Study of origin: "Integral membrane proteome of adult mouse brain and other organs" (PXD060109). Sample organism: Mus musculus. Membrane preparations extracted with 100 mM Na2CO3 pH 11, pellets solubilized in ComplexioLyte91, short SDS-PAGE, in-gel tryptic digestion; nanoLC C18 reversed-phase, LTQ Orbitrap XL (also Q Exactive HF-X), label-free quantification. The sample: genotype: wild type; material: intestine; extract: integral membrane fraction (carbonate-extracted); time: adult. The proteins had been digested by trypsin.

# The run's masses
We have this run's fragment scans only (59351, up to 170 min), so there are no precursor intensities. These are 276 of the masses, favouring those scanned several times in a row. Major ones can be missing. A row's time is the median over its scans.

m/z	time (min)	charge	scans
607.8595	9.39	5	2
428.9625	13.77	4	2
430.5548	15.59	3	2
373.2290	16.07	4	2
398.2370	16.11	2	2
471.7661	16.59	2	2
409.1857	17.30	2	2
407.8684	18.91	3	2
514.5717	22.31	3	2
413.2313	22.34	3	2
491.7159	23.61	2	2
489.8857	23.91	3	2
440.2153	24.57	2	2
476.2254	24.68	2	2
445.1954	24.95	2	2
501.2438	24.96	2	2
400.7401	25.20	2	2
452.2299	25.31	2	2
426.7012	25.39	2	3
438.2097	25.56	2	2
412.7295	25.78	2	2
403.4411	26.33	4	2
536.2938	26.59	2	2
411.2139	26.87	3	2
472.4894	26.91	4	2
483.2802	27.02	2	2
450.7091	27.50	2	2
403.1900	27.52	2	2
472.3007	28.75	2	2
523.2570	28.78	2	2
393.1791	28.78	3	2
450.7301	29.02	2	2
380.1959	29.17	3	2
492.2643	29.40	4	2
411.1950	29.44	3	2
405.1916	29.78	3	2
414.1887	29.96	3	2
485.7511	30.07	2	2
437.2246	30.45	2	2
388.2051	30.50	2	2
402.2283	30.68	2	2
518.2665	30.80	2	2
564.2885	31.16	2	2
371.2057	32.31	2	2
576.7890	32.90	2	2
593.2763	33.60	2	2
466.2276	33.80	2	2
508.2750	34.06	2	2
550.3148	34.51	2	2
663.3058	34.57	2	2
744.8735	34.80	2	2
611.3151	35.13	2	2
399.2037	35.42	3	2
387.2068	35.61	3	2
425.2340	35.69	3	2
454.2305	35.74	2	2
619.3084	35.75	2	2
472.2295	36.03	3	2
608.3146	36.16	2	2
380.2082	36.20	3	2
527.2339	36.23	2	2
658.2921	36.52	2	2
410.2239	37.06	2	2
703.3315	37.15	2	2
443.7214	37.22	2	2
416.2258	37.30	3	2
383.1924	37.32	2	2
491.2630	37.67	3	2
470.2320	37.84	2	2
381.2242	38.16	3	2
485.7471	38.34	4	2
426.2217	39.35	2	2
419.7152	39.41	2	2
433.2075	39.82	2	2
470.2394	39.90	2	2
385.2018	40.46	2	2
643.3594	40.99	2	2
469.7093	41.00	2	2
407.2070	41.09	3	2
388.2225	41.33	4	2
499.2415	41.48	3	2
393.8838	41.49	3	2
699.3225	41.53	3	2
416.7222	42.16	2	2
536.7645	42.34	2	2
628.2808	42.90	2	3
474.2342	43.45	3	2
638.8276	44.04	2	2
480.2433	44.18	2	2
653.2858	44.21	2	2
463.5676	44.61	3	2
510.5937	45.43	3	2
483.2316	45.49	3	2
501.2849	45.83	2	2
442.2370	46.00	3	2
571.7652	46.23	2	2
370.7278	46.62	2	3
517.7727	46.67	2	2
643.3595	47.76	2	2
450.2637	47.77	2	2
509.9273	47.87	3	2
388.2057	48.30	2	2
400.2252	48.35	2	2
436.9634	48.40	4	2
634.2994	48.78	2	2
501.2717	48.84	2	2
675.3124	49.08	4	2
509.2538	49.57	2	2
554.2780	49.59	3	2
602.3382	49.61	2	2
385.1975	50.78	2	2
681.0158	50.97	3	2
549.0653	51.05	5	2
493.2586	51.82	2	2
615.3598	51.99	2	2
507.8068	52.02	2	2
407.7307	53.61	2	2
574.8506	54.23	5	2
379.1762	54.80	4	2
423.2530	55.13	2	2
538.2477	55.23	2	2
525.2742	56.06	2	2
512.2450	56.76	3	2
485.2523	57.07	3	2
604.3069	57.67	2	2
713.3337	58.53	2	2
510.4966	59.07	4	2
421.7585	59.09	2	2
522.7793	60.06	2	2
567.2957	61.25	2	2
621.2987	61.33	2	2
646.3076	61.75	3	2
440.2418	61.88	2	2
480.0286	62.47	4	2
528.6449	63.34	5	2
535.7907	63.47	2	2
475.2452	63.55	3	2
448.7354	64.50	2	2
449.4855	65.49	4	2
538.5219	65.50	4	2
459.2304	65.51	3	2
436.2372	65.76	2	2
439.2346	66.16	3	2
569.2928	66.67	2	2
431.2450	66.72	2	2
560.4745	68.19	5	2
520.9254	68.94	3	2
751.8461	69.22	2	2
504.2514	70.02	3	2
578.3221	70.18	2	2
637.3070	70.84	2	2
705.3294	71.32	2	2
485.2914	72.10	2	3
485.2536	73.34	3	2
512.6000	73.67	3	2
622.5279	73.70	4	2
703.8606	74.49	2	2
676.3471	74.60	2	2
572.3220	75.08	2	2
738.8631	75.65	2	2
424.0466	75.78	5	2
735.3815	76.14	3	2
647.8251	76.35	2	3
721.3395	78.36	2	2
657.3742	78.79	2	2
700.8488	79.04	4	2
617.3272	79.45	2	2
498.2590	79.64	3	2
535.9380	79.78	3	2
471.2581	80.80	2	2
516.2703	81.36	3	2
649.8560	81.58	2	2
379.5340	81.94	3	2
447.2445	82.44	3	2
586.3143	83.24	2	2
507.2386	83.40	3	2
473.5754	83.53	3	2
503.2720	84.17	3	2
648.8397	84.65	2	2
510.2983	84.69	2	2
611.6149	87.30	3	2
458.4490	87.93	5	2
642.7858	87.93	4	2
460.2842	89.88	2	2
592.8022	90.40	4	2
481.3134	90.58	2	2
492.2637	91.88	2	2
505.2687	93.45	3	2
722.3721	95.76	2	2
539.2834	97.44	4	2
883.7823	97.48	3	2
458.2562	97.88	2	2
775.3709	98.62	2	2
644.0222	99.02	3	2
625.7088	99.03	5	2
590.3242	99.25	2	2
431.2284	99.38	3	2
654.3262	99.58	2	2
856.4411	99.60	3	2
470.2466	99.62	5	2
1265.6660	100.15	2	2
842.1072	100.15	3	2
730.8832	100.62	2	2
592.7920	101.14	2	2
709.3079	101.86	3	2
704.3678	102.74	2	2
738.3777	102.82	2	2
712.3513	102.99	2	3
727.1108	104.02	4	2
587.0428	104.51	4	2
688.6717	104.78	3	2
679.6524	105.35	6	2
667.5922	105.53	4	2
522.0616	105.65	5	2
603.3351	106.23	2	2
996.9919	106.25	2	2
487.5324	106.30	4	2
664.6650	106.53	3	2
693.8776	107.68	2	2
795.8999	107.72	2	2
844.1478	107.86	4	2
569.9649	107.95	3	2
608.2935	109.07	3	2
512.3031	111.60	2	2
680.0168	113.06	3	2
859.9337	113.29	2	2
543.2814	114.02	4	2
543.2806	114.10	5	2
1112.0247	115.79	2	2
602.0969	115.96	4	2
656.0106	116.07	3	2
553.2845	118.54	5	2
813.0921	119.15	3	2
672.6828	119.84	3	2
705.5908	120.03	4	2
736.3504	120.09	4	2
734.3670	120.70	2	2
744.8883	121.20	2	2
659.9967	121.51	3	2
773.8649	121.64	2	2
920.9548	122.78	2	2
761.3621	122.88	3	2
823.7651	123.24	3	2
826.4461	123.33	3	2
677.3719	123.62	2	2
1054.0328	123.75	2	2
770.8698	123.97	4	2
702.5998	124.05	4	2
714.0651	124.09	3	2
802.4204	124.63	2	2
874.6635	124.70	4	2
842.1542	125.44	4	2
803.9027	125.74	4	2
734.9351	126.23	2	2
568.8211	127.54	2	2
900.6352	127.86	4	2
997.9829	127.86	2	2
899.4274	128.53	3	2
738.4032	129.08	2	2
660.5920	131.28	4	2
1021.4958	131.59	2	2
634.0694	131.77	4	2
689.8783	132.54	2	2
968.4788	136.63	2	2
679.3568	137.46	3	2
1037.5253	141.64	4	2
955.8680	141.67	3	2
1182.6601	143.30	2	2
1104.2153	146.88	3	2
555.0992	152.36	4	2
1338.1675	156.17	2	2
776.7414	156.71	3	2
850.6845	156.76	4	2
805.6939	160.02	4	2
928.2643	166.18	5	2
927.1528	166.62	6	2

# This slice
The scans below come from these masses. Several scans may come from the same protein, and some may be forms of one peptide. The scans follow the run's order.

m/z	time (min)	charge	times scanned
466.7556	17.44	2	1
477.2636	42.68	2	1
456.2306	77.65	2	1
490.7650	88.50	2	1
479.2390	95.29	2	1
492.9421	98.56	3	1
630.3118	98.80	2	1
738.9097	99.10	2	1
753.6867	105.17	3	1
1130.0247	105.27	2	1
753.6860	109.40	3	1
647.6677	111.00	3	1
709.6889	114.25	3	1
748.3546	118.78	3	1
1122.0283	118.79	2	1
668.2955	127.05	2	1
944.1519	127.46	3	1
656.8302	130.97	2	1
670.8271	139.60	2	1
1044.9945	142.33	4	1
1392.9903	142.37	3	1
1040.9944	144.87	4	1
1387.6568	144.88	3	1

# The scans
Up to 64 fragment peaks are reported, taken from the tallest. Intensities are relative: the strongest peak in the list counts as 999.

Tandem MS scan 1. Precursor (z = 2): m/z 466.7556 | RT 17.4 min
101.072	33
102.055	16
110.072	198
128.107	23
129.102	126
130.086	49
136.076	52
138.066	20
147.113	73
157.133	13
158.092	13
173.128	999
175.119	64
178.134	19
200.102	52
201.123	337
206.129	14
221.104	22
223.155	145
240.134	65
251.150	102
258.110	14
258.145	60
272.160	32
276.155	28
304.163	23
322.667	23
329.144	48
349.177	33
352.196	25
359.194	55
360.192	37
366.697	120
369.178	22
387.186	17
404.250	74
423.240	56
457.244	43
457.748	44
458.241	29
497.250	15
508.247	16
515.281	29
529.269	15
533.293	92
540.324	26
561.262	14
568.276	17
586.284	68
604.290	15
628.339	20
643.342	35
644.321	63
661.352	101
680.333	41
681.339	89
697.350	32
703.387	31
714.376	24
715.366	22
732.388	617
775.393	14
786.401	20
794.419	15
Fragment annotation: a2 (173.13) | y6 (732.39) | b2 (201.12) | y1-H2O (129.10) | y6^2+ (366.70) | y5 (661.35) | y4 (533.29) | y3 (404.25) | y1 (147.11) | y5-NH3 (644.32) | y2-H2O (258.15) | y7^2+ (423.24) | int AQ (200.10) | y1-NH3 (130.09) | int AQE (329.14) | p-H2O^2+ (457.75) | int AQEK (457.24) | y5-H2O (643.34) | immonium Q (101.07) | b3 (272.16) | p-NH3^2+ (458.24) | y4-H2O (515.28) | y2 (276.16) | y6-H2O (714.38) | y5-NH3^2+ (322.67) | y6-NH3 (715.37) | int EKE-H2O (369.18) | b7 (786.40) | int EKE (387.19) | immonium E (102.06) | int QE (258.11)
Candidates:
1) SLAQEKEK [99%]

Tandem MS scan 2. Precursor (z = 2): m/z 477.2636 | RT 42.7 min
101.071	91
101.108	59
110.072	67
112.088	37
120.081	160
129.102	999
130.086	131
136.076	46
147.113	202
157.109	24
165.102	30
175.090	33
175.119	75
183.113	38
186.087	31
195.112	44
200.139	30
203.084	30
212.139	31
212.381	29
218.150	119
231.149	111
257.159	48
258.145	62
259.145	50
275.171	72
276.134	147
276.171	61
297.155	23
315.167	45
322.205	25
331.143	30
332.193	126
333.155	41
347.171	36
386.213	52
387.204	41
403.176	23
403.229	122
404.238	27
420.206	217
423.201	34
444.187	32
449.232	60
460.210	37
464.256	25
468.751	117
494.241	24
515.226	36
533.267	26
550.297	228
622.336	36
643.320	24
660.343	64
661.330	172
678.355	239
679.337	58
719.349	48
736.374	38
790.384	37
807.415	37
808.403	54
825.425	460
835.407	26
Fragment annotation: y1-H2O (129.10) | y7 (825.43) | y6 (678.36) | y5 (550.30) | y1 (147.11) | y6-NH3 (661.33) | immonium F (120.08) | int FQ (276.13) | y1-NH3 (130.09) | y3 (332.19) | y4 (403.23) | y2 (218.15) | p-NH3^2+ (468.75) | immonium Q (101.07) | b2 (276.17) | a1 (101.11) | y7-NH3 (808.40) | b2-NH3 (259.15) | b6-NH3 (719.35) | y3-NH3 (315.17) | int FAN (333.16) | b3-NH3 (387.20) | b6 (736.37) | b7-NH3 (790.38) | b7 (807.42) | b5 (622.34) | int QFA (347.17) | int FQF (423.20) | int AN (186.09) | y2-H2O (200.14) | y5-NH3 (533.27) | int FQFA (494.24)
Candidates:
1) KFQFANAK [99%]

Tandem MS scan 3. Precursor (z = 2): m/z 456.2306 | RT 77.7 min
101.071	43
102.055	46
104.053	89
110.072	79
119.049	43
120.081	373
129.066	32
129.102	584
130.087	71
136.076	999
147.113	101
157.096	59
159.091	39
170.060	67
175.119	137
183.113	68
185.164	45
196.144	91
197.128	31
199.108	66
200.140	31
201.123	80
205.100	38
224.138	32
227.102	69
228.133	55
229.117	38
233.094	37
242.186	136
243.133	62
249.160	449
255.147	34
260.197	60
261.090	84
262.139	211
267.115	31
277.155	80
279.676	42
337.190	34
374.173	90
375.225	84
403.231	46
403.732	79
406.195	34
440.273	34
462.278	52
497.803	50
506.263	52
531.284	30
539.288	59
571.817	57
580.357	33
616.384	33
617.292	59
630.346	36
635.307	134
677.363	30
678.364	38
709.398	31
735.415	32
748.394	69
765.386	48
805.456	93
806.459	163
Fragment annotation: immonium Y (136.08) | a2 (249.16) | y2 (262.14) | y5 (635.31) | int LEM (374.17) | immonium M (104.05) | y3 (375.23) | b2 (277.16) | y6 (748.39) | y5-H2O (617.29) | y4 (506.26) | immonium E (102.06) | b3 (406.20)
Candidates:
1) YLEMLKD [75%]

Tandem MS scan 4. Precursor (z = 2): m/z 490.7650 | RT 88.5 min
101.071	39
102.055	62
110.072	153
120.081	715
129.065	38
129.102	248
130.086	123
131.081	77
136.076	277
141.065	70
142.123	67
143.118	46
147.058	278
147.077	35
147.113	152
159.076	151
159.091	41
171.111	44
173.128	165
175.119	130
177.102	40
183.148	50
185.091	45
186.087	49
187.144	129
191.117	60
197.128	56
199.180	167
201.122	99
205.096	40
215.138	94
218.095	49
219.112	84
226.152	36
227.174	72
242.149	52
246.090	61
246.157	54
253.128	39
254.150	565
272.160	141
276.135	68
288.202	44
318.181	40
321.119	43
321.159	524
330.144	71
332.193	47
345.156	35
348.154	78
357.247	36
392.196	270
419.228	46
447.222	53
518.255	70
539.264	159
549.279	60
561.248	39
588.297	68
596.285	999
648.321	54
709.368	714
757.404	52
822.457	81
Fragment annotation: y5 (596.29) | immonium F (120.08) | y6 (709.37) | b3-H2O (254.15) | y2 (321.16) | y3 (392.20) | y1-H2O (129.10) | int IL-CO (199.18) | int SI-CO (173.13) | y4 (539.26) | y1 (147.11) | b2 (159.08) | b3 (272.16) | y1-NH3 (130.09) | int SI (201.12) | int FA (219.11) | y7 (822.46) | a2 (131.08) | int IL (227.17) | b2-H2O (141.07) | int GFA (276.14) | int AC[+71.0371] (246.09) | int FA-CO (191.12) | int AC[+71.0371]-CO (218.10) | int LG-CO (143.12) | int LG (171.11) | int LGF (318.18) | int GF (205.10) | int GF-CO (177.10)
Candidates:
1) ASILGFAC[+71.0371]K [90%]

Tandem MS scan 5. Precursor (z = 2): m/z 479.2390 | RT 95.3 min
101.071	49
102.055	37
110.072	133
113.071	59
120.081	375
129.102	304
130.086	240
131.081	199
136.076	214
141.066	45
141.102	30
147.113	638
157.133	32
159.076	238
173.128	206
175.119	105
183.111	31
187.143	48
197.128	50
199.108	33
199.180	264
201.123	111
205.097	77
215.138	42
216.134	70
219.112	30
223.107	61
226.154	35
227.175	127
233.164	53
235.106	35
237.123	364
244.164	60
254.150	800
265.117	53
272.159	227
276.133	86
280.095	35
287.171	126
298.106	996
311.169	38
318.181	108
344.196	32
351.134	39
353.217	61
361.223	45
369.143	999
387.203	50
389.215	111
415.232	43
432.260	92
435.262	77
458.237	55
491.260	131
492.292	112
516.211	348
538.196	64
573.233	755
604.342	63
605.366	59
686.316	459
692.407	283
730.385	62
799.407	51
Relative to scan 4, the neutral mass is about 23.05 Da lighter. Shared peaks include that scan's b2, b3 and y1. Shifted by that mass: scan 4's y2 to 298.11, y3 to 369.14, y4 to 516.21, y5 to 573.23, y6 to 686.32.
Fragment annotation: y3 (369.14) | y2 (298.11) | b3-H2O (254.15) | y5 (573.23) | y1 (147.11) | y6 (686.32) | immonium F (120.08) | y4 (516.21) | y1-H2O (129.10) | int IL-CO (199.18) | y1-NH3 (130.09) | b2 (159.08) | b3 (272.16) | int SI-CO (173.13) | a2 (131.08) | int IL (227.18) | int LGFA (389.22) | int SI (201.12) | int LGF (318.18) | int GFA (276.13) | int GF (205.10) | a3 (244.16) | y7 (799.41) | b2-H2O (141.07) | y3-H2O (351.13) | y2-H2O (280.10) | int SI-H2O (183.11) | int FA (219.11)
Candidates:
1) ASILGFAC[+47.9847]K [90%]

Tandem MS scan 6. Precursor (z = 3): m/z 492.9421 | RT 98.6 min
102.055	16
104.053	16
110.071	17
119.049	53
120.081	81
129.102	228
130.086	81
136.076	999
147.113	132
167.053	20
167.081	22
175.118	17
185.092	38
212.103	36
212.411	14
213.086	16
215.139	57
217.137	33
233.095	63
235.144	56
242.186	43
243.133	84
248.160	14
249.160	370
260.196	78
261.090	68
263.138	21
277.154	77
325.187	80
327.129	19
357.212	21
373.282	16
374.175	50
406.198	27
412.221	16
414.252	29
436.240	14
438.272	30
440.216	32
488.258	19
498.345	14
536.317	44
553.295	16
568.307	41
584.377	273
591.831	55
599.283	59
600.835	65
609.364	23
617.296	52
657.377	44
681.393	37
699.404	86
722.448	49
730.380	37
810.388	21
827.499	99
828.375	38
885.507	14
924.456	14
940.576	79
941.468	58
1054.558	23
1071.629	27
Fragment annotation: immonium Y (136.08) | a2 (249.16) | y5 (584.38) | y1-H2O (129.10) | y1 (147.11) | y7 (827.50) | y6 (699.40) | int LE (243.13) | y1-NH3 (130.09) | int PNI (325.19) | y8 (940.58) | y2 (260.20) | b2 (277.15) | int EM (261.09) | y10^2+ (600.84) | int EM-CO (233.10) | int LE-CO (215.14) | y10-H2O^2+ (591.83) | int LEM (374.18) | y11^2+ (657.38) | y9^2+ (536.32) | y2-H2O (242.19) | int DP-CO (185.09) | y6-H2O (681.39) | int PN (212.10) | int DPNI (440.22) | int PNII (438.27) | y7^2+ (414.25) | b3 (406.20) | y9 (1071.63) | int LKD (357.21) | int DPN (327.13) | y3 (373.28) | immonium M (104.05) | int DP (213.09) | immonium E (102.06)
Candidates:
1) YLEMLKDPNIIK [99%]

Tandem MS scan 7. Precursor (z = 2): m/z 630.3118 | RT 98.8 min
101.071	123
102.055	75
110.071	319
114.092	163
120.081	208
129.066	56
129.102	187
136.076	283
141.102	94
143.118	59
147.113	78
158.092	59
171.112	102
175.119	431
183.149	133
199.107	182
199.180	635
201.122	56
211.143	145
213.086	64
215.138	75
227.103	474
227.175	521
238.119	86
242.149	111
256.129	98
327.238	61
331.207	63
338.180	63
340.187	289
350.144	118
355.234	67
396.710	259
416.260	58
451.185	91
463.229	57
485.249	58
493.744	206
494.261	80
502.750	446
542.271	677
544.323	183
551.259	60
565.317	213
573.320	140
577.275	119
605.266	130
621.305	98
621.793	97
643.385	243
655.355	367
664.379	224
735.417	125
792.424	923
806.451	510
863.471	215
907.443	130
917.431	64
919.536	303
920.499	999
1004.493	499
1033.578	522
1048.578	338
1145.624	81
Fragment annotation: y4 (542.27) | y8 (1004.49) | y8^2+ (502.75) | y1 (175.12) | y5 (655.36) | immonium H (110.07) | immonium Y (136.08) | y6^2+ (396.71) | immonium F (120.08) | y8-H2O^2+ (493.74) | a1 (114.09) | y7 (907.44) | b5 (605.27) | a5 (577.28) | int PDH (350.14) | int IG (171.11) | b2 (256.13) | p-H2O^2+ (621.31) | p-NH3^2+ (621.79) | b4-NH3 (451.19) | b2-H2O (238.12) | int PD (213.09) | y2 (338.18) | y9-NH3^2+ (551.26) | int IG-CO (143.12) | y1-NH3 (158.09) | y3 (485.25) | int PDHI (463.23)
Candidates:
1) [+27.9949]-INPDHIGFYR [85%]

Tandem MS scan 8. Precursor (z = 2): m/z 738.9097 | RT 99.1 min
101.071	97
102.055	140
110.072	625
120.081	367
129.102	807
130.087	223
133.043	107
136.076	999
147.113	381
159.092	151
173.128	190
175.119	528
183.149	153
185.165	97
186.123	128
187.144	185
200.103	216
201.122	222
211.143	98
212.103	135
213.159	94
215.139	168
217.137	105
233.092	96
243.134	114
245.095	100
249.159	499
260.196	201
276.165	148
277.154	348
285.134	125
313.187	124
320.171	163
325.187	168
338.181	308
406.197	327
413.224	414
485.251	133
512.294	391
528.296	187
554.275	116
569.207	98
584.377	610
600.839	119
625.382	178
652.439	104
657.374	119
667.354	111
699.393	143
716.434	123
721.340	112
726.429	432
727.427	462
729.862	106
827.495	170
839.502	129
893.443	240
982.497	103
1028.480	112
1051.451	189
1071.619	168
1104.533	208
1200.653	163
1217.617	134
Same neutral mass as scan 6, in a different charge state. Shared peaks include that scan's y1, y2, y5, y6, y7, y9, y10^2+ and y11^2+.
Fragment annotation: immonium Y (136.08) | y1-H2O (129.10) | y5 (584.38) | a2 (249.16) | y1 (147.11) | b2 (277.15) | b3 (406.20) | b7 (893.44) | y1-NH3 (130.09) | b9 (1104.53) | y2 (260.20) | y7 (827.50) | int PNI (325.19) | y9 (1071.62) | y10 (1200.65) | y6 (699.39) | immonium E (102.06) | b10 (1217.62) | y10^2+ (600.84) | y11^2+ (657.37)
Candidates:
1) YLEMLKDPNIIK [99%]

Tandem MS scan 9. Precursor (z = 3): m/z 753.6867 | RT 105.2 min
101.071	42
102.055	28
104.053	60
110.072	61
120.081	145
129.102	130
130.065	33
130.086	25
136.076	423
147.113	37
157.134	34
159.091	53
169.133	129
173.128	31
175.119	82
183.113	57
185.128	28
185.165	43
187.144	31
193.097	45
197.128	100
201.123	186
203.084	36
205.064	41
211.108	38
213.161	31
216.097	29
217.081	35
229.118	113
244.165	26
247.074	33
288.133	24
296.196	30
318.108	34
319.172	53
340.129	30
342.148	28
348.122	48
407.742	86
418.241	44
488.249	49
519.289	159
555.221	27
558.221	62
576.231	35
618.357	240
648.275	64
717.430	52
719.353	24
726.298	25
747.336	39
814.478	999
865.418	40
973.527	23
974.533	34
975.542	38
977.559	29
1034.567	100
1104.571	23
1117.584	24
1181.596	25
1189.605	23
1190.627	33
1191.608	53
Fragment annotation: y8 (814.48) | immonium Y (136.08) | y6 (618.36) | a2 (201.12) | y5 (519.29) | int PV-CO (169.13) | b2 (229.12) | y10 (1034.57) | int PV (197.13) | y8^2+ (407.74) | y1 (175.12) | b5-H2O (558.22) | immonium M (104.05) | y3 (319.17) | immonium W (159.09) | y7 (717.43) | int MDT (348.12) | y4 (418.24) | immonium Q (101.07) | int M[+15.9949]G (205.06) | b2-H2O (211.11) | int DT (217.08) | b5 (576.23) | int MD (247.07) | int PVV (296.20) | int SQ (216.10) | a1 (102.06) | b3-H2O (342.15) | y11 (1181.60) | int TW (288.13)
Candidates:
1) EVMDTWTSQM[+15.9949]GYPVVTVSGR [99%]

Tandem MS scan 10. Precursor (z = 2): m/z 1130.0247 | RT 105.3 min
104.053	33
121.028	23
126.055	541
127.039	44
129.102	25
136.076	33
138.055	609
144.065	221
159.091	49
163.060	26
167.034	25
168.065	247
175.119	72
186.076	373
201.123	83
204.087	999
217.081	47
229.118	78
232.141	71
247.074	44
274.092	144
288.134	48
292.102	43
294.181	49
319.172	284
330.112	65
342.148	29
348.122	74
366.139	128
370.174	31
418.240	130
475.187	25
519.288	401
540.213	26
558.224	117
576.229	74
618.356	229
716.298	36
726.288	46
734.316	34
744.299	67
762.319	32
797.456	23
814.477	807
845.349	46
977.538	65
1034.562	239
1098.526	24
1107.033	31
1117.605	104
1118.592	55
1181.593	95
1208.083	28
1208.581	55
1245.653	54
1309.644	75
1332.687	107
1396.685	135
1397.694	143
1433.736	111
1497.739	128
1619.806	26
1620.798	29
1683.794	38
The same neutral mass as scan 9, at another charge and at about the same time. The peaks in common include that scan's y1, y3, y4, y5, y6, y8, y10 and y11.
Fragment annotation: y8 (814.48) | y5 (519.29) | y3 (319.17) | y10 (1034.56) | y6 (618.36) | y13 isotope (1397.69) | y13 (1396.69) | y4 (418.24) | y14 (1497.74) | b5-H2O (558.22) | y14-CH4SO (1433.74) | y13-CH4SO (1332.69) | y11-CH4SO (1117.61) | y11 (1181.59) | a2 (201.12) | b2 (229.12) | y12 (1309.64) | b5 (576.23) | int MDT (348.12) | y1 (175.12) | y2 (232.14) | b6-H2O (744.30) | y9 (977.54) | int MDT-H2O (330.11) | y12-CH4SO (1245.65) | immonium W (159.09) | int TW (288.13) | int DT (217.08) | b7-H2O (845.35) | int MD (247.07) | y15 (1683.79) | a6 (734.32) | immonium Y (136.08) | immonium M (104.05) | b6 (762.32) | b3-H2O (342.15) | y15-CH4SO isotope (1620.80) | y15-CH4SO (1619.81) | b4 (475.19) | y8-NH3 (797.46)
Candidates:
1) EVMDTWTSQM[+15.9949]GYPVVTVSGR [99%]

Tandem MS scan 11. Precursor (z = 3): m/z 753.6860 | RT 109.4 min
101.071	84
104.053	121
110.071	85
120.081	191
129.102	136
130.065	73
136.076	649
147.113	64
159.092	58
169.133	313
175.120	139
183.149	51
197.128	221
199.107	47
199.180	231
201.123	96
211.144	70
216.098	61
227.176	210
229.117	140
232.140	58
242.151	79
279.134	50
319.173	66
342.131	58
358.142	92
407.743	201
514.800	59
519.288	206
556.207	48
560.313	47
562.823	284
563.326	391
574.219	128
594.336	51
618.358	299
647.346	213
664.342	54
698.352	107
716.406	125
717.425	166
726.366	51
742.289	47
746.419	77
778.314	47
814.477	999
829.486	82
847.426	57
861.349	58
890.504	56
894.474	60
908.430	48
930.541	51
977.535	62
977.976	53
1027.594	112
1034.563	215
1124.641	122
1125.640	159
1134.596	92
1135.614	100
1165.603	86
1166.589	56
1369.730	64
Same neutral mass as scan 10, at another charge, but 4 min later. A modification may sit on another residue here, which would move the fragments between the two sites. The peaks in common include that scan's y1, y2, y3, y5, y6, y8, y9 and y10.
Fragment annotation: y8 (814.48) | immonium Y (136.08) | int PV-CO (169.13) | y6 (618.36) | int PV (197.13) | y10 (1034.56) | y5 (519.29) | y8^2+ (407.74) | y7 (717.43) | b2 (229.12) | y1 (175.12) | b5-H2O (574.22) | immonium M (104.05) | a2 (201.12) | b3-H2O (358.14) | y11 (1165.60) | immonium Q (101.07) | y3 (319.17) | y9 (977.54) | int SQ (216.10) | immonium W (159.09) | b7-H2O (861.35) | y2 (232.14) | b6 (778.31)
Candidates:
1) EVM[+15.9949]DTWTSQMGYPVVTVSGR [99%]

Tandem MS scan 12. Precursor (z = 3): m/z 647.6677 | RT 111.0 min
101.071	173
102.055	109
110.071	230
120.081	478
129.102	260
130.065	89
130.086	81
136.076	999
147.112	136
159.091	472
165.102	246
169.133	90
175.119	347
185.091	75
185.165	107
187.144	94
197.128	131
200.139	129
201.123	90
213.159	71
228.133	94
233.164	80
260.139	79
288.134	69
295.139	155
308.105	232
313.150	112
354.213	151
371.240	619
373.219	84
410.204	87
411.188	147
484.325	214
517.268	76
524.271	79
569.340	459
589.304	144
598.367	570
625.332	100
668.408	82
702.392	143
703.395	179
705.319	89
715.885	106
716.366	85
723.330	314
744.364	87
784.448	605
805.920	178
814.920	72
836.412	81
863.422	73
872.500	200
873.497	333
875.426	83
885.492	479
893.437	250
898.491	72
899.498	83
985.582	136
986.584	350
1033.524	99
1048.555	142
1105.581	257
Fragment annotation: immonium Y (136.08) | y3 (371.24) | y6 (784.45) | y5 (598.37) | y7 (885.49) | immonium W (159.09) | y1 (175.12) | b7 (723.33) | y9 (1105.58) | b9 (893.44) | y4 (484.33) | y14-H2O^2+ (805.92) | immonium Q (101.07) | b3-H2O (295.14) | y3-NH3 (354.21) | int PPSE (411.19) | y8 (1048.56) | int PV (197.13) | int NI-CO (200.14) | b3 (313.15) | immonium E (102.06) | int NI (228.13) | int PV-CO (169.13) | b7-H2O (705.32) | b4 (410.20) | b9-H2O (875.43) | b8 (836.41) | int TW-CO (260.14) | int PPSEL (524.27) | b2 (185.09) | y14^2+ (814.92) | int TW (288.13)
Candidates:
1) PSQPPSELGYTWNIPVR [99%]

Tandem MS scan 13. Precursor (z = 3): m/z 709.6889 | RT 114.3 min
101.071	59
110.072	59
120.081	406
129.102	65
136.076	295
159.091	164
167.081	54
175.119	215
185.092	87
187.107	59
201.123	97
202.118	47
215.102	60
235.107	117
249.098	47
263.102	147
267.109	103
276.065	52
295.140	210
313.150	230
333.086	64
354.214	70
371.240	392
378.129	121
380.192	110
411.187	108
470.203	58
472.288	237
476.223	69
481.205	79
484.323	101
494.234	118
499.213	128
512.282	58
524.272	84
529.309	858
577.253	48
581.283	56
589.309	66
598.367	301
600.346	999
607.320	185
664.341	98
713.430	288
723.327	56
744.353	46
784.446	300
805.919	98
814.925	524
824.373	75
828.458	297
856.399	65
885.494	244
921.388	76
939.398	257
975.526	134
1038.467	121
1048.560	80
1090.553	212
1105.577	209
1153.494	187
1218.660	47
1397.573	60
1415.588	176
Against scan 12, the neutral mass is about 186.06 Da heavier. Recurring here: scan 12's y3, y4, y5, y6, y7, y8, y9 and y14^2+. Shifted by that mass: that scan's b3 to 499.21 (b5 here).
Fragment annotation: y14^2+ (814.93) | y3 (371.24) | y5 (598.37) | y6 (784.45) | immonium Y (136.08) | y7 (885.49) | int PSQ (313.15) | y1 (175.12) | int PSQ-H2O (295.14) | y9 (1105.58) | immonium W (159.09) | b5 (499.21) | int PPSE (411.19) | y4 (484.32) | y14-H2O^2+ (805.92) | int PPSEL (524.27) | y8 (1048.56) | b5-H2O (481.21) | y3-NH3 (354.21) | immonium Q (101.07) | y10 (1218.66)
Candidates:
1) ADPSQPPSELGYTWNIPVR [99%]
Apparently also in the isolation window: EHINLGC[+57.0215]DVDFDIAGPSIR [z=3] - b2 (267.11) | b3 (380.19) | y4 (472.29) | b4 (494.23) | y5 (529.31) | y6 (600.35) | b5 (607.32) | b6 (664.34) | y7 (713.43) | b7 (824.37) | y8 (828.46) | b8 (939.40) | y9 (975.53) | b9 (1038.47) | y10 (1090.55) | b10 (1153.49) | b12 (1415.59)

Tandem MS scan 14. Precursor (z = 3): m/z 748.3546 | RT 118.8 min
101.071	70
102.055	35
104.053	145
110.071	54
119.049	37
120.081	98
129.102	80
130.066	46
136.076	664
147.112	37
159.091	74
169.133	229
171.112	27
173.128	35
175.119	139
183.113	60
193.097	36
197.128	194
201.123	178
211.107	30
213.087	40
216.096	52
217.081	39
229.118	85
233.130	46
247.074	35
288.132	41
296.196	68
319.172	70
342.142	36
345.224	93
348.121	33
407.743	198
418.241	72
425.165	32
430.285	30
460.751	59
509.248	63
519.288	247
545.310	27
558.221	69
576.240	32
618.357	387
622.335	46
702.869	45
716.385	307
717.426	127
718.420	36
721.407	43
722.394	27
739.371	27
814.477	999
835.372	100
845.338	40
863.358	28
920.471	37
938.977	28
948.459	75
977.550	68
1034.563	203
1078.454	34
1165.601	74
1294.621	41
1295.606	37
Relative to scan 10, the neutral mass is about 15.99 Da lighter. Recurring here: that scan's y1, y3, y4, y5, y6, y8, y9 and y10. Shifted by that mass: scan 10's y11 to 1165.60.
Fragment annotation: y8 (814.48) | immonium Y (136.08) | y6 (618.36) | y5 (519.29) | int PV-CO (169.13) | y10 (1034.56) | y8^2+ (407.74) | int PV (197.13) | a2 (201.12) | immonium M (104.05) | y1 (175.12) | y7 (717.43) | b2 (229.12) | immonium W (159.09) | y11 (1165.60) | y4 (418.24) | immonium Q (101.07) | y3 (319.17) | b5-H2O (558.22) | int PVV (296.20) | y9 (977.55) | int SQ (216.10) | int TW (288.13) | int DT (217.08) | int MD (247.07) | a1 (102.06) | b9 (1078.45) | int MDT (348.12) | b2-H2O (211.11) | b7 (863.36)
Candidates:
1) EVMDTWTSQMGYPVVTVSGR [99%]

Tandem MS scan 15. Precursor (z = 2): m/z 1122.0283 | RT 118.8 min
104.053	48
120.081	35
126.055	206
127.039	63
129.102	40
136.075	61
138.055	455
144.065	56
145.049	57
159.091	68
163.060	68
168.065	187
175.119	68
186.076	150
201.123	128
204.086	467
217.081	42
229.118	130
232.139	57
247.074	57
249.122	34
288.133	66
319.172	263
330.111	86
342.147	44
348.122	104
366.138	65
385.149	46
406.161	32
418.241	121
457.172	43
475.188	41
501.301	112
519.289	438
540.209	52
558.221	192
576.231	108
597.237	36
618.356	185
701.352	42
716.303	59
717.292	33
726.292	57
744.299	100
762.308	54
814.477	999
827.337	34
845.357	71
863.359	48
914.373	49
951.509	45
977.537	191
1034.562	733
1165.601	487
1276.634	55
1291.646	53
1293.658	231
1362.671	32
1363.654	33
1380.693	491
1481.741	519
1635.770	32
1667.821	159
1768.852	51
Same neutral mass as scan 14, in a different charge state and at about the same time. Shared peaks include that scan's y3, y4, y5, y6, y8, y9, y10 and y11.
Fragment annotation: y8 (814.48) | y10 (1034.56) | y14 (1481.74) | y13 (1380.69) | y11 (1165.60) | y5 (519.29) | y3 (319.17) | y12 (1293.66) | b5-H2O (558.22) | y9 (977.54) | y6 (618.36) | y15 (1667.82) | b2 (229.12) | a2 (201.12) | y4 (418.24) | b5 (576.23) | int MDT (348.12) | b6-H2O (744.30) | int MDT-H2O (330.11) | y1 (175.12) | immonium W (159.09) | int TW (288.13) | immonium Y (136.08) | int MD (247.07) | y2 (232.14) | y12-NH3 (1276.63) | b6 (762.31) | y16 (1768.85) | immonium M (104.05) | b7 (863.36) | b3-H2O (342.15) | b4-H2O (457.17) | int DT (217.08) | b4 (475.19) | y13-NH3 (1363.65) | y13-H2O (1362.67)
Candidates:
1) EVMDTWTSQMGYPVVTVSGR [99%]

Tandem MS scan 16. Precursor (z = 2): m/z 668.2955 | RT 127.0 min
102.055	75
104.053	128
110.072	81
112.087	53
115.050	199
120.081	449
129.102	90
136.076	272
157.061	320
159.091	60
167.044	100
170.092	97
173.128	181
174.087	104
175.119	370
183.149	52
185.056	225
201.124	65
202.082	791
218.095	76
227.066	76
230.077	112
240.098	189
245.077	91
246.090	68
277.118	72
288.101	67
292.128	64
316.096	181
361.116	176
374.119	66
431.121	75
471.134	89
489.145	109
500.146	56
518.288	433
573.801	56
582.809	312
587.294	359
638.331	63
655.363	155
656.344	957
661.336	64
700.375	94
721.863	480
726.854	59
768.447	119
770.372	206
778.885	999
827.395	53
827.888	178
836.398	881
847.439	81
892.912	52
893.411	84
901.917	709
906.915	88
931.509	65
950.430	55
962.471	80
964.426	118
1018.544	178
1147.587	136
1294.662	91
Fragment annotation: immonium F (120.08) | y1 (175.12) | y4 (587.29) | b4 (489.15) | y5 (700.38) | b2 (245.08) | b4-H2O (471.13) | y6 (847.44) | y7 (962.47) | b2-H2O (227.07) | immonium E (102.06) | b3 (374.12) | immonium W (159.09) | immonium R-NH3 (112.09)
Candidates:
1) [+27.9949]-SEEDFLPWER [55%]
2) S[+27.9949]EEDFLPWER [20%]
Too few site-determining ions to place the modification firmly.

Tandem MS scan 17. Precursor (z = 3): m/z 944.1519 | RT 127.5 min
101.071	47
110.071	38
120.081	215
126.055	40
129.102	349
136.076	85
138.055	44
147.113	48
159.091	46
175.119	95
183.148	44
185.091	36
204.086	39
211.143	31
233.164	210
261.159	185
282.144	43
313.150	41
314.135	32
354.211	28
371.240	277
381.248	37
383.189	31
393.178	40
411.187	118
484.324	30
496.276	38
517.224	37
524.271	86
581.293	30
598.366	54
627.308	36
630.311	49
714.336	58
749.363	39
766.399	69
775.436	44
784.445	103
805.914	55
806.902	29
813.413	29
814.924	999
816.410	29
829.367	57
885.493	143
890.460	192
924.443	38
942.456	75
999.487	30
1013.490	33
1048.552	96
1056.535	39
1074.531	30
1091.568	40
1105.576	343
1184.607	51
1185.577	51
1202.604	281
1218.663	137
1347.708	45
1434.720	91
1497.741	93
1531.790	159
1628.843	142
Relative to scan 13, this peptide measures about 703.39 Da heavier. Shared peaks include scan 13's y4, y5, y6, y7, y8, y9, y10 and y14^2+. Moved by the same mass: that scan's b5 to 1202.60 (b11 here).
Fragment annotation: y14^2+ (814.92) | y9 (1105.58) | b11 (1202.60) | y3 (371.24) | immonium F (120.08) | a2 (233.16) | b8 (890.46) | b2 (261.16) | y13 (1531.79) | y7 (885.49) | y14 (1628.84) | y10 (1218.66) | int PPSE (411.19) | y6 (784.45) | y8 (1048.55) | y1 (175.12) | int PPSEL (524.27) | immonium Y (136.08) | y13^2+ (766.40) | y14-H2O^2+ (805.91) | y5 (598.37) | b11-NH3 (1185.58) | immonium Q (101.07) | immonium W (159.09) | y11 (1347.71) | int IP-CO (183.15) | b7 (775.44) | int PPS (282.14) | int PSQ (313.15) | b10-H2O (1056.54) | int PS (185.09) | int PSE (314.14) | int IP (211.14) | int PPSELG (581.29) | y4 (484.32) | b15^2+ (806.90) | y3-NH3 (354.21)
Candidates:
1) FLLDSKADPSQPPSELGYTWNIPVR [99%]

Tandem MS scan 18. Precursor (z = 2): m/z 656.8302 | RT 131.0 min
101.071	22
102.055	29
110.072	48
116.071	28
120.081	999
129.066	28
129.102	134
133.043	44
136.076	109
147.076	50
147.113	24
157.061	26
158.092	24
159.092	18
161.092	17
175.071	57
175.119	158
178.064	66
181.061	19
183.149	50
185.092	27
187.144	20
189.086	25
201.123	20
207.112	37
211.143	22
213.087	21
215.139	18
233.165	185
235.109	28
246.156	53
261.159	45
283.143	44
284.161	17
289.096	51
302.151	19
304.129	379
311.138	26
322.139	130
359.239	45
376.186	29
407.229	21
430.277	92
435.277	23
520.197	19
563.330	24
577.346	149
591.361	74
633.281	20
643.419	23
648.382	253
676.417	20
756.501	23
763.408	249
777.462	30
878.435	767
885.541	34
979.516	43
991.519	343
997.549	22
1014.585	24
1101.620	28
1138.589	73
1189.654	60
Fragment annotation: immonium F (120.08) | y8 (878.44) | b3-H2O (304.13) | y9 (991.52) | y6 (648.38) | y7 (763.41) | int FI-CO (233.17) | y1 (175.12) | y5 (577.35) | b3 (322.14) | y4 (430.28) | y10 (1138.59) | b2 (175.07) | y2 (246.16) | a2 (147.08) | y3 (359.24) | int FI (261.16) | int SF-CO (207.11) | int FID (376.19) | int SF (235.11) | b2-H2O (157.06) | y1-NH3 (158.09)
Candidates:
1) SSFIDDAFALAR [99%]
Apparently also in the isolation window: C[+57.0215]QFTLKPISDSVGVFLR [z=3] - b2 (289.10) | y5 (591.36) | y7 (777.46) | y9 (979.52) | y11 (1189.65)

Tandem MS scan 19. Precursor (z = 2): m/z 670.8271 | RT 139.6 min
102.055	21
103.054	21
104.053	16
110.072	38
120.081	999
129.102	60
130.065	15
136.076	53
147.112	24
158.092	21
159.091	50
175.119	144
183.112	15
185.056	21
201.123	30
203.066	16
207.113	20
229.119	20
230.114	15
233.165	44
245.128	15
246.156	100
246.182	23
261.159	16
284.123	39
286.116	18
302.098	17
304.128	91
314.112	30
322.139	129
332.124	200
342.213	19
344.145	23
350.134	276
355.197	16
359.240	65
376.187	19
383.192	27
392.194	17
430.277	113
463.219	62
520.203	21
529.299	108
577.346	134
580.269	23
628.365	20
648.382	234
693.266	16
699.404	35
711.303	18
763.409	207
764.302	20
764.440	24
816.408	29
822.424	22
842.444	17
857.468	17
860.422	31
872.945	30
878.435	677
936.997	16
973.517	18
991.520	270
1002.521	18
Against scan 18, this peptide measures about 27.99 Da heavier. Recurring here: scan 18's y2, y3, y4, y5, y6, y7, y8 and y9. Moved by the same mass: that scan's b2 to 203.07, b3 to 350.13.
Fragment annotation: immonium F (120.08) | y8 (878.44) | b3 (350.13) | y9 (991.52) | y6 (648.38) | y7 (763.41) | b3-H2O (332.12) | y1 (175.12) | y5 (577.35) | a3 (322.14) | y4 (430.28) | y2 (246.16) | y3 (359.24) | b4 (463.22) | int FI-CO (233.17) | y8-H2O (860.42) | int ID-CO (201.12) | int IDD (344.15) | y1-NH3 (158.09) | b2-H2O (185.06) | int ID (229.12) | b7 (764.30) | y3-NH3 (342.21) | int FID (376.19) | y9-H2O (973.52) | int DDA (302.10) | int FI (261.16) | b6 (693.27) | b2 (203.07)
Candidates:
1) [+27.9949]-SSFIDDAFALAR [55%]
2) S[+27.9949]SFIDDAFALAR [15%]
3) SS[+27.9949]FIDDAFALAR [15%]
Too few site-determining ions to place the modification firmly.

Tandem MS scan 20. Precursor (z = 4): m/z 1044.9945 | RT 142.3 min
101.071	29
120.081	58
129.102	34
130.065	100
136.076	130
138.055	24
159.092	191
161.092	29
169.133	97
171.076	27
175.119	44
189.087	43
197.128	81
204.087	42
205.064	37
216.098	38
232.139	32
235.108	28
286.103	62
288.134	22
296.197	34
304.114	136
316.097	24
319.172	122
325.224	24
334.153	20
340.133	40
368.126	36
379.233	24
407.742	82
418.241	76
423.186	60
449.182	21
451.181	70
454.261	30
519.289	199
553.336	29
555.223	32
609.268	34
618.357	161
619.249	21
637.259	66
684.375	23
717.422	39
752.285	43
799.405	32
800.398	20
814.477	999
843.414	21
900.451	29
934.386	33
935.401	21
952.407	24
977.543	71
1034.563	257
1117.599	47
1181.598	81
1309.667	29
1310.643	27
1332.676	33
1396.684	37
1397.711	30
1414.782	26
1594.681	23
Compared with scan 9, this peptide measures about 1917.91 Da heavier. The peaks in common include that scan's y4, y5, y6, y7, y8, y8^2+, y10 and y11.
Fragment annotation: y8 (814.48) | y10 (1034.56) | y5 (519.29) | immonium W (159.09) | y6 (618.36) | b3 (304.11) | immonium Y (136.08) | y3 (319.17) | int PV-CO (169.13) | y8^2+ (407.74) | y11 (1181.60) | int PV (197.13) | y4 (418.24) | y9 (977.54) | b4 (451.18) | b5 (637.26) | b3-H2O (286.10) | a4 (423.19) | immonium F (120.08) | y11-CH4SO (1117.60) | y1 (175.12) | b2 (189.09) | b6 (752.29) | y7 (717.42) | int SQ (216.10) | int M[+15.9949]G (205.06) | y13 (1396.68) | int M[+15.9949]GY (368.13) | a5 (609.27) | int PVV (296.20) | b8-H2O (934.39) | y2 (232.14) | a2 (161.09) | y12 (1309.67) | int PVKEV (553.34) | immonium Q (101.07) | b2-H2O (171.08) | b8 (952.41) | int PVK (325.22) | b14 (1594.68) | int PVKEVM (684.38) | int TW (288.13) | int DFW (449.18) | b5-H2O (619.25) | int FW (334.15)
Candidates:
1) TSDFWDSLQEASNLPVKEVMDTWTSQM[+15.9949]GYPVVTVSGR [98%]

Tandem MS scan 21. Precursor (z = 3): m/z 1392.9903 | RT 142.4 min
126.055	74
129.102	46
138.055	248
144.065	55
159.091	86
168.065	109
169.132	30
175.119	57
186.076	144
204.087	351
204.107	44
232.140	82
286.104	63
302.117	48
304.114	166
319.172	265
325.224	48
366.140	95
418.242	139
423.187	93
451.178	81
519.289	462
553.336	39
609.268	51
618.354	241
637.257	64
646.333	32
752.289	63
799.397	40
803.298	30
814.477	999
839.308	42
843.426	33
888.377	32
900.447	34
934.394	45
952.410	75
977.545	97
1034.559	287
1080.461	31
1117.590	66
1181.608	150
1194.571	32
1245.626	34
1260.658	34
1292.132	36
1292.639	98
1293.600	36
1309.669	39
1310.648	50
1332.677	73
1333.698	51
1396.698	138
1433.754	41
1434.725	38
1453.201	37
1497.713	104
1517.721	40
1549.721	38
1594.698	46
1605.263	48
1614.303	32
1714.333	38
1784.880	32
The same neutral mass as scan 20, at another charge and at about the same time. Shared peaks include scan 20's y5, y6, y8, y9, y10, y11, y12 and y13.
Fragment annotation: y8 (814.48) | y5 (519.29) | y10 (1034.56) | y3 (319.17) | y6 (618.35) | b3 (304.11) | y11 (1181.61) | y4 (418.24) | y13 (1396.70) | y14 (1497.71) | y12-NH3 (1292.64) | y9 (977.55) | a4 (423.19) | immonium W (159.09) | y2 (232.14) | b4 (451.18) | b8 (952.41) | b5 (637.26) | b6 (752.29) | b3-H2O (286.10) | y1 (175.12) | a5 (609.27) | int PVK (325.22) | b14 (1594.70) | b8-H2O (934.39) | b7 (839.31) | y12 (1309.67) | int PVKEV (553.34) | y23^2+ (1292.13) | y12-H2O^2+ (646.33) | y16 (1784.88) | b9 (1080.46)
Candidates:
1) TSDFWDSLQEASNLPVKEVMDTWTSQM[+15.9949]GYPVVTVSGR [99%]

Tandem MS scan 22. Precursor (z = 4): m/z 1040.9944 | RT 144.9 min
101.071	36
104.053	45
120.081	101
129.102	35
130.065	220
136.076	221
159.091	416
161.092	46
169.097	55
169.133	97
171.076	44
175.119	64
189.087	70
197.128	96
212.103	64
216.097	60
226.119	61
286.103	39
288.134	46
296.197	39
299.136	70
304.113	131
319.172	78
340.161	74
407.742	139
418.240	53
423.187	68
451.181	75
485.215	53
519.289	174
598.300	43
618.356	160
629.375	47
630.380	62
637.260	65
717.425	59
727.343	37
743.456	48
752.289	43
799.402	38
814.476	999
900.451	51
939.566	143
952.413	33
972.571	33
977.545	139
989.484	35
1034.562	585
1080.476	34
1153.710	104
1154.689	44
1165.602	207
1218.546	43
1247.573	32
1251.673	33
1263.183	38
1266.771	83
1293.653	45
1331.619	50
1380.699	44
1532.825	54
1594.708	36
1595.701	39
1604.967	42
Relative to scan 20, the neutral mass is about 16.00 Da lighter. Recurring here: scan 20's y4, y5, y6, y7, y8, y8^2+, y9 and y10. Shifted by that mass: scan 20's y11 to 1165.60, y12 to 1293.65, y13 to 1380.70.
Fragment annotation: y8 (814.48) | y10 (1034.56) | immonium W (159.09) | immonium Y (136.08) | y11 (1165.60) | y5 (519.29) | y6 (618.36) | y8^2+ (407.74) | y9 (977.55) | b3 (304.11) | immonium F (120.08) | int PV-CO (169.13) | int PV (197.13) | y3 (319.17) | b4 (451.18) | b2 (189.09) | a4 (423.19) | b5 (637.26) | y1 (175.12) | int SQ (216.10) | y7 (717.43) | y4 (418.24) | b23-H2O^2+ (1331.62) | a2 (161.09) | int TW (288.13) | y12 (1293.65) | immonium M (104.05) | y13 (1380.70) | b2-H2O (171.08) | b6 (752.29) | int PVV (296.20) | b14 isotope (1595.70) | b3-H2O (286.10) | immonium Q (101.07) | b14 (1594.71) | b8 (952.41) | b22^2+ (1247.57)
Candidates:
1) TSDFWDSLQEASNLPVKEVMDTWTSQMGYPVVTVSGR [99%]

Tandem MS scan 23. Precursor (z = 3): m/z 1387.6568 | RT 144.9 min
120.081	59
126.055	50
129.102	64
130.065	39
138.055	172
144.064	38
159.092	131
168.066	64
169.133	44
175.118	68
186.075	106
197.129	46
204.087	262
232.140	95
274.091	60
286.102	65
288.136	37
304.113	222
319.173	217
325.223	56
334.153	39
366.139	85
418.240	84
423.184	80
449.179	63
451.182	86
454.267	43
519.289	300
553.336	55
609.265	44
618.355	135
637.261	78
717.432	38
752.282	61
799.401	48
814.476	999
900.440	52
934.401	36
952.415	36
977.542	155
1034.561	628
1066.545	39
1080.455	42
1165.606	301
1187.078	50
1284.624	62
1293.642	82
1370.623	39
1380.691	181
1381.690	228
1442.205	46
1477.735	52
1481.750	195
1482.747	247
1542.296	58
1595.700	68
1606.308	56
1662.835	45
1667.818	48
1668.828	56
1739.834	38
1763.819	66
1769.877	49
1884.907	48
The same neutral mass as scan 22, at another charge and at about the same time. The peaks in common include that scan's y6, y7, y8, y9, y10, y11, y12 and y13.
Fragment annotation: y8 (814.48) | y10 (1034.56) | y11 (1165.61) | y5 (519.29) | y14 isotope (1482.75) | y13 isotope (1381.69) | b3 (304.11) | y3 (319.17) | y14 (1481.75) | y13 (1380.69) | y9 (977.54) | y6 (618.36) | immonium W (159.09) | y2 (232.14) | b4 (451.18) | y4 (418.24) | y12 (1293.64) | a4 (423.18) | b5 (637.26) | y1 (175.12) | b3-H2O (286.10) | int DFW (449.18) | b6 (752.28) | immonium F (120.08) | int PVK (325.22) | y15 isotope (1668.83) | int PVKEV (553.34) | y15 (1667.82) | int PV (197.13) | a5 (609.27) | int PV-CO (169.13) | int PVKE (454.27) | b9 (1080.46) | int FW (334.15) | y7 (717.43) | int TW (288.14) | b8 (952.42) | b8-H2O (934.40)
Candidates:
1) TSDFWDSLQEASNLPVKEVMDTWTSQMGYPVVTVSGR [99%]

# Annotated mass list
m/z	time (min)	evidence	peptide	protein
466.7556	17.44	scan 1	SLAQEKEK	Enpep
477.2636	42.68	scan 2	KFQFANAK	Enpep
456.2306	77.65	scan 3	YLEMLKD (uncertain)	Enpep, if the peptide is right
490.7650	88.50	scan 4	ASILGFAC[+71.0371]K	Enpep
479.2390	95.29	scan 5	ASILGFAC[+47.9847]K	Enpep
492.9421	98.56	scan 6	YLEMLKDPNIIK	Enpep
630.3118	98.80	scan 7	[+27.9949]-INPDHIGFYR	Enpep
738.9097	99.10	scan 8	YLEMLKDPNIIK	Enpep
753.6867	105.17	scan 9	EVMDTWTSQM[+15.9949]GYPVVTVSGR	Enpep
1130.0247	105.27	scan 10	EVMDTWTSQM[+15.9949]GYPVVTVSGR	Enpep
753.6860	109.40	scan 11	EVM[+15.9949]DTWTSQMGYPVVTVSGR	Enpep
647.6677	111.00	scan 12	PSQPPSELGYTWNIPVR	Enpep
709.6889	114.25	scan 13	ADPSQPPSELGYTWNIPVR	Enpep
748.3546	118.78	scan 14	EVMDTWTSQMGYPVVTVSGR	Enpep
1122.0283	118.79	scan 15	EVMDTWTSQMGYPVVTVSGR	Enpep
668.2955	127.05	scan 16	[+27.9949]-SEEDFLPWER (uncertain)	Enpep, if the peptide is right
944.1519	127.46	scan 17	FLLDSKADPSQPPSELGYTWNIPVR	Enpep
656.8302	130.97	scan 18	SSFIDDAFALAR	Enpep
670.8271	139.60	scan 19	[+27.9949]-SSFIDDAFALAR (site uncertain)	Enpep
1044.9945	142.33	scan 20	TSDFWDSLQEASNLPVKEVMDTWTSQM[+15.9949]GYPVVTVSGR	Enpep
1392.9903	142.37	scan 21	TSDFWDSLQEASNLPVKEVMDTWTSQM[+15.9949]GYPVVTVSGR	Enpep
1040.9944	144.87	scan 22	TSDFWDSLQEASNLPVKEVMDTWTSQMGYPVVTVSGR	Enpep
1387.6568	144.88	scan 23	TSDFWDSLQEASNLPVKEVMDTWTSQMGYPVVTVSGR	Enpep

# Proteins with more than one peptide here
- Scans 1, 2, 4, 5, 6, 7, 8, 9, 10, 11, 12, 13, 14, 15, 17, 18, 19, 20, 21, 22 and 23: 11 peptides of Glutamyl aminopeptidase (Enpep, P16406). These scans cover residues 500-544, 552-576, 610-619, 647-658, 737-745, 802-809 and 826-837 of its 945 residues. Scans 3 and 16 may belong here too.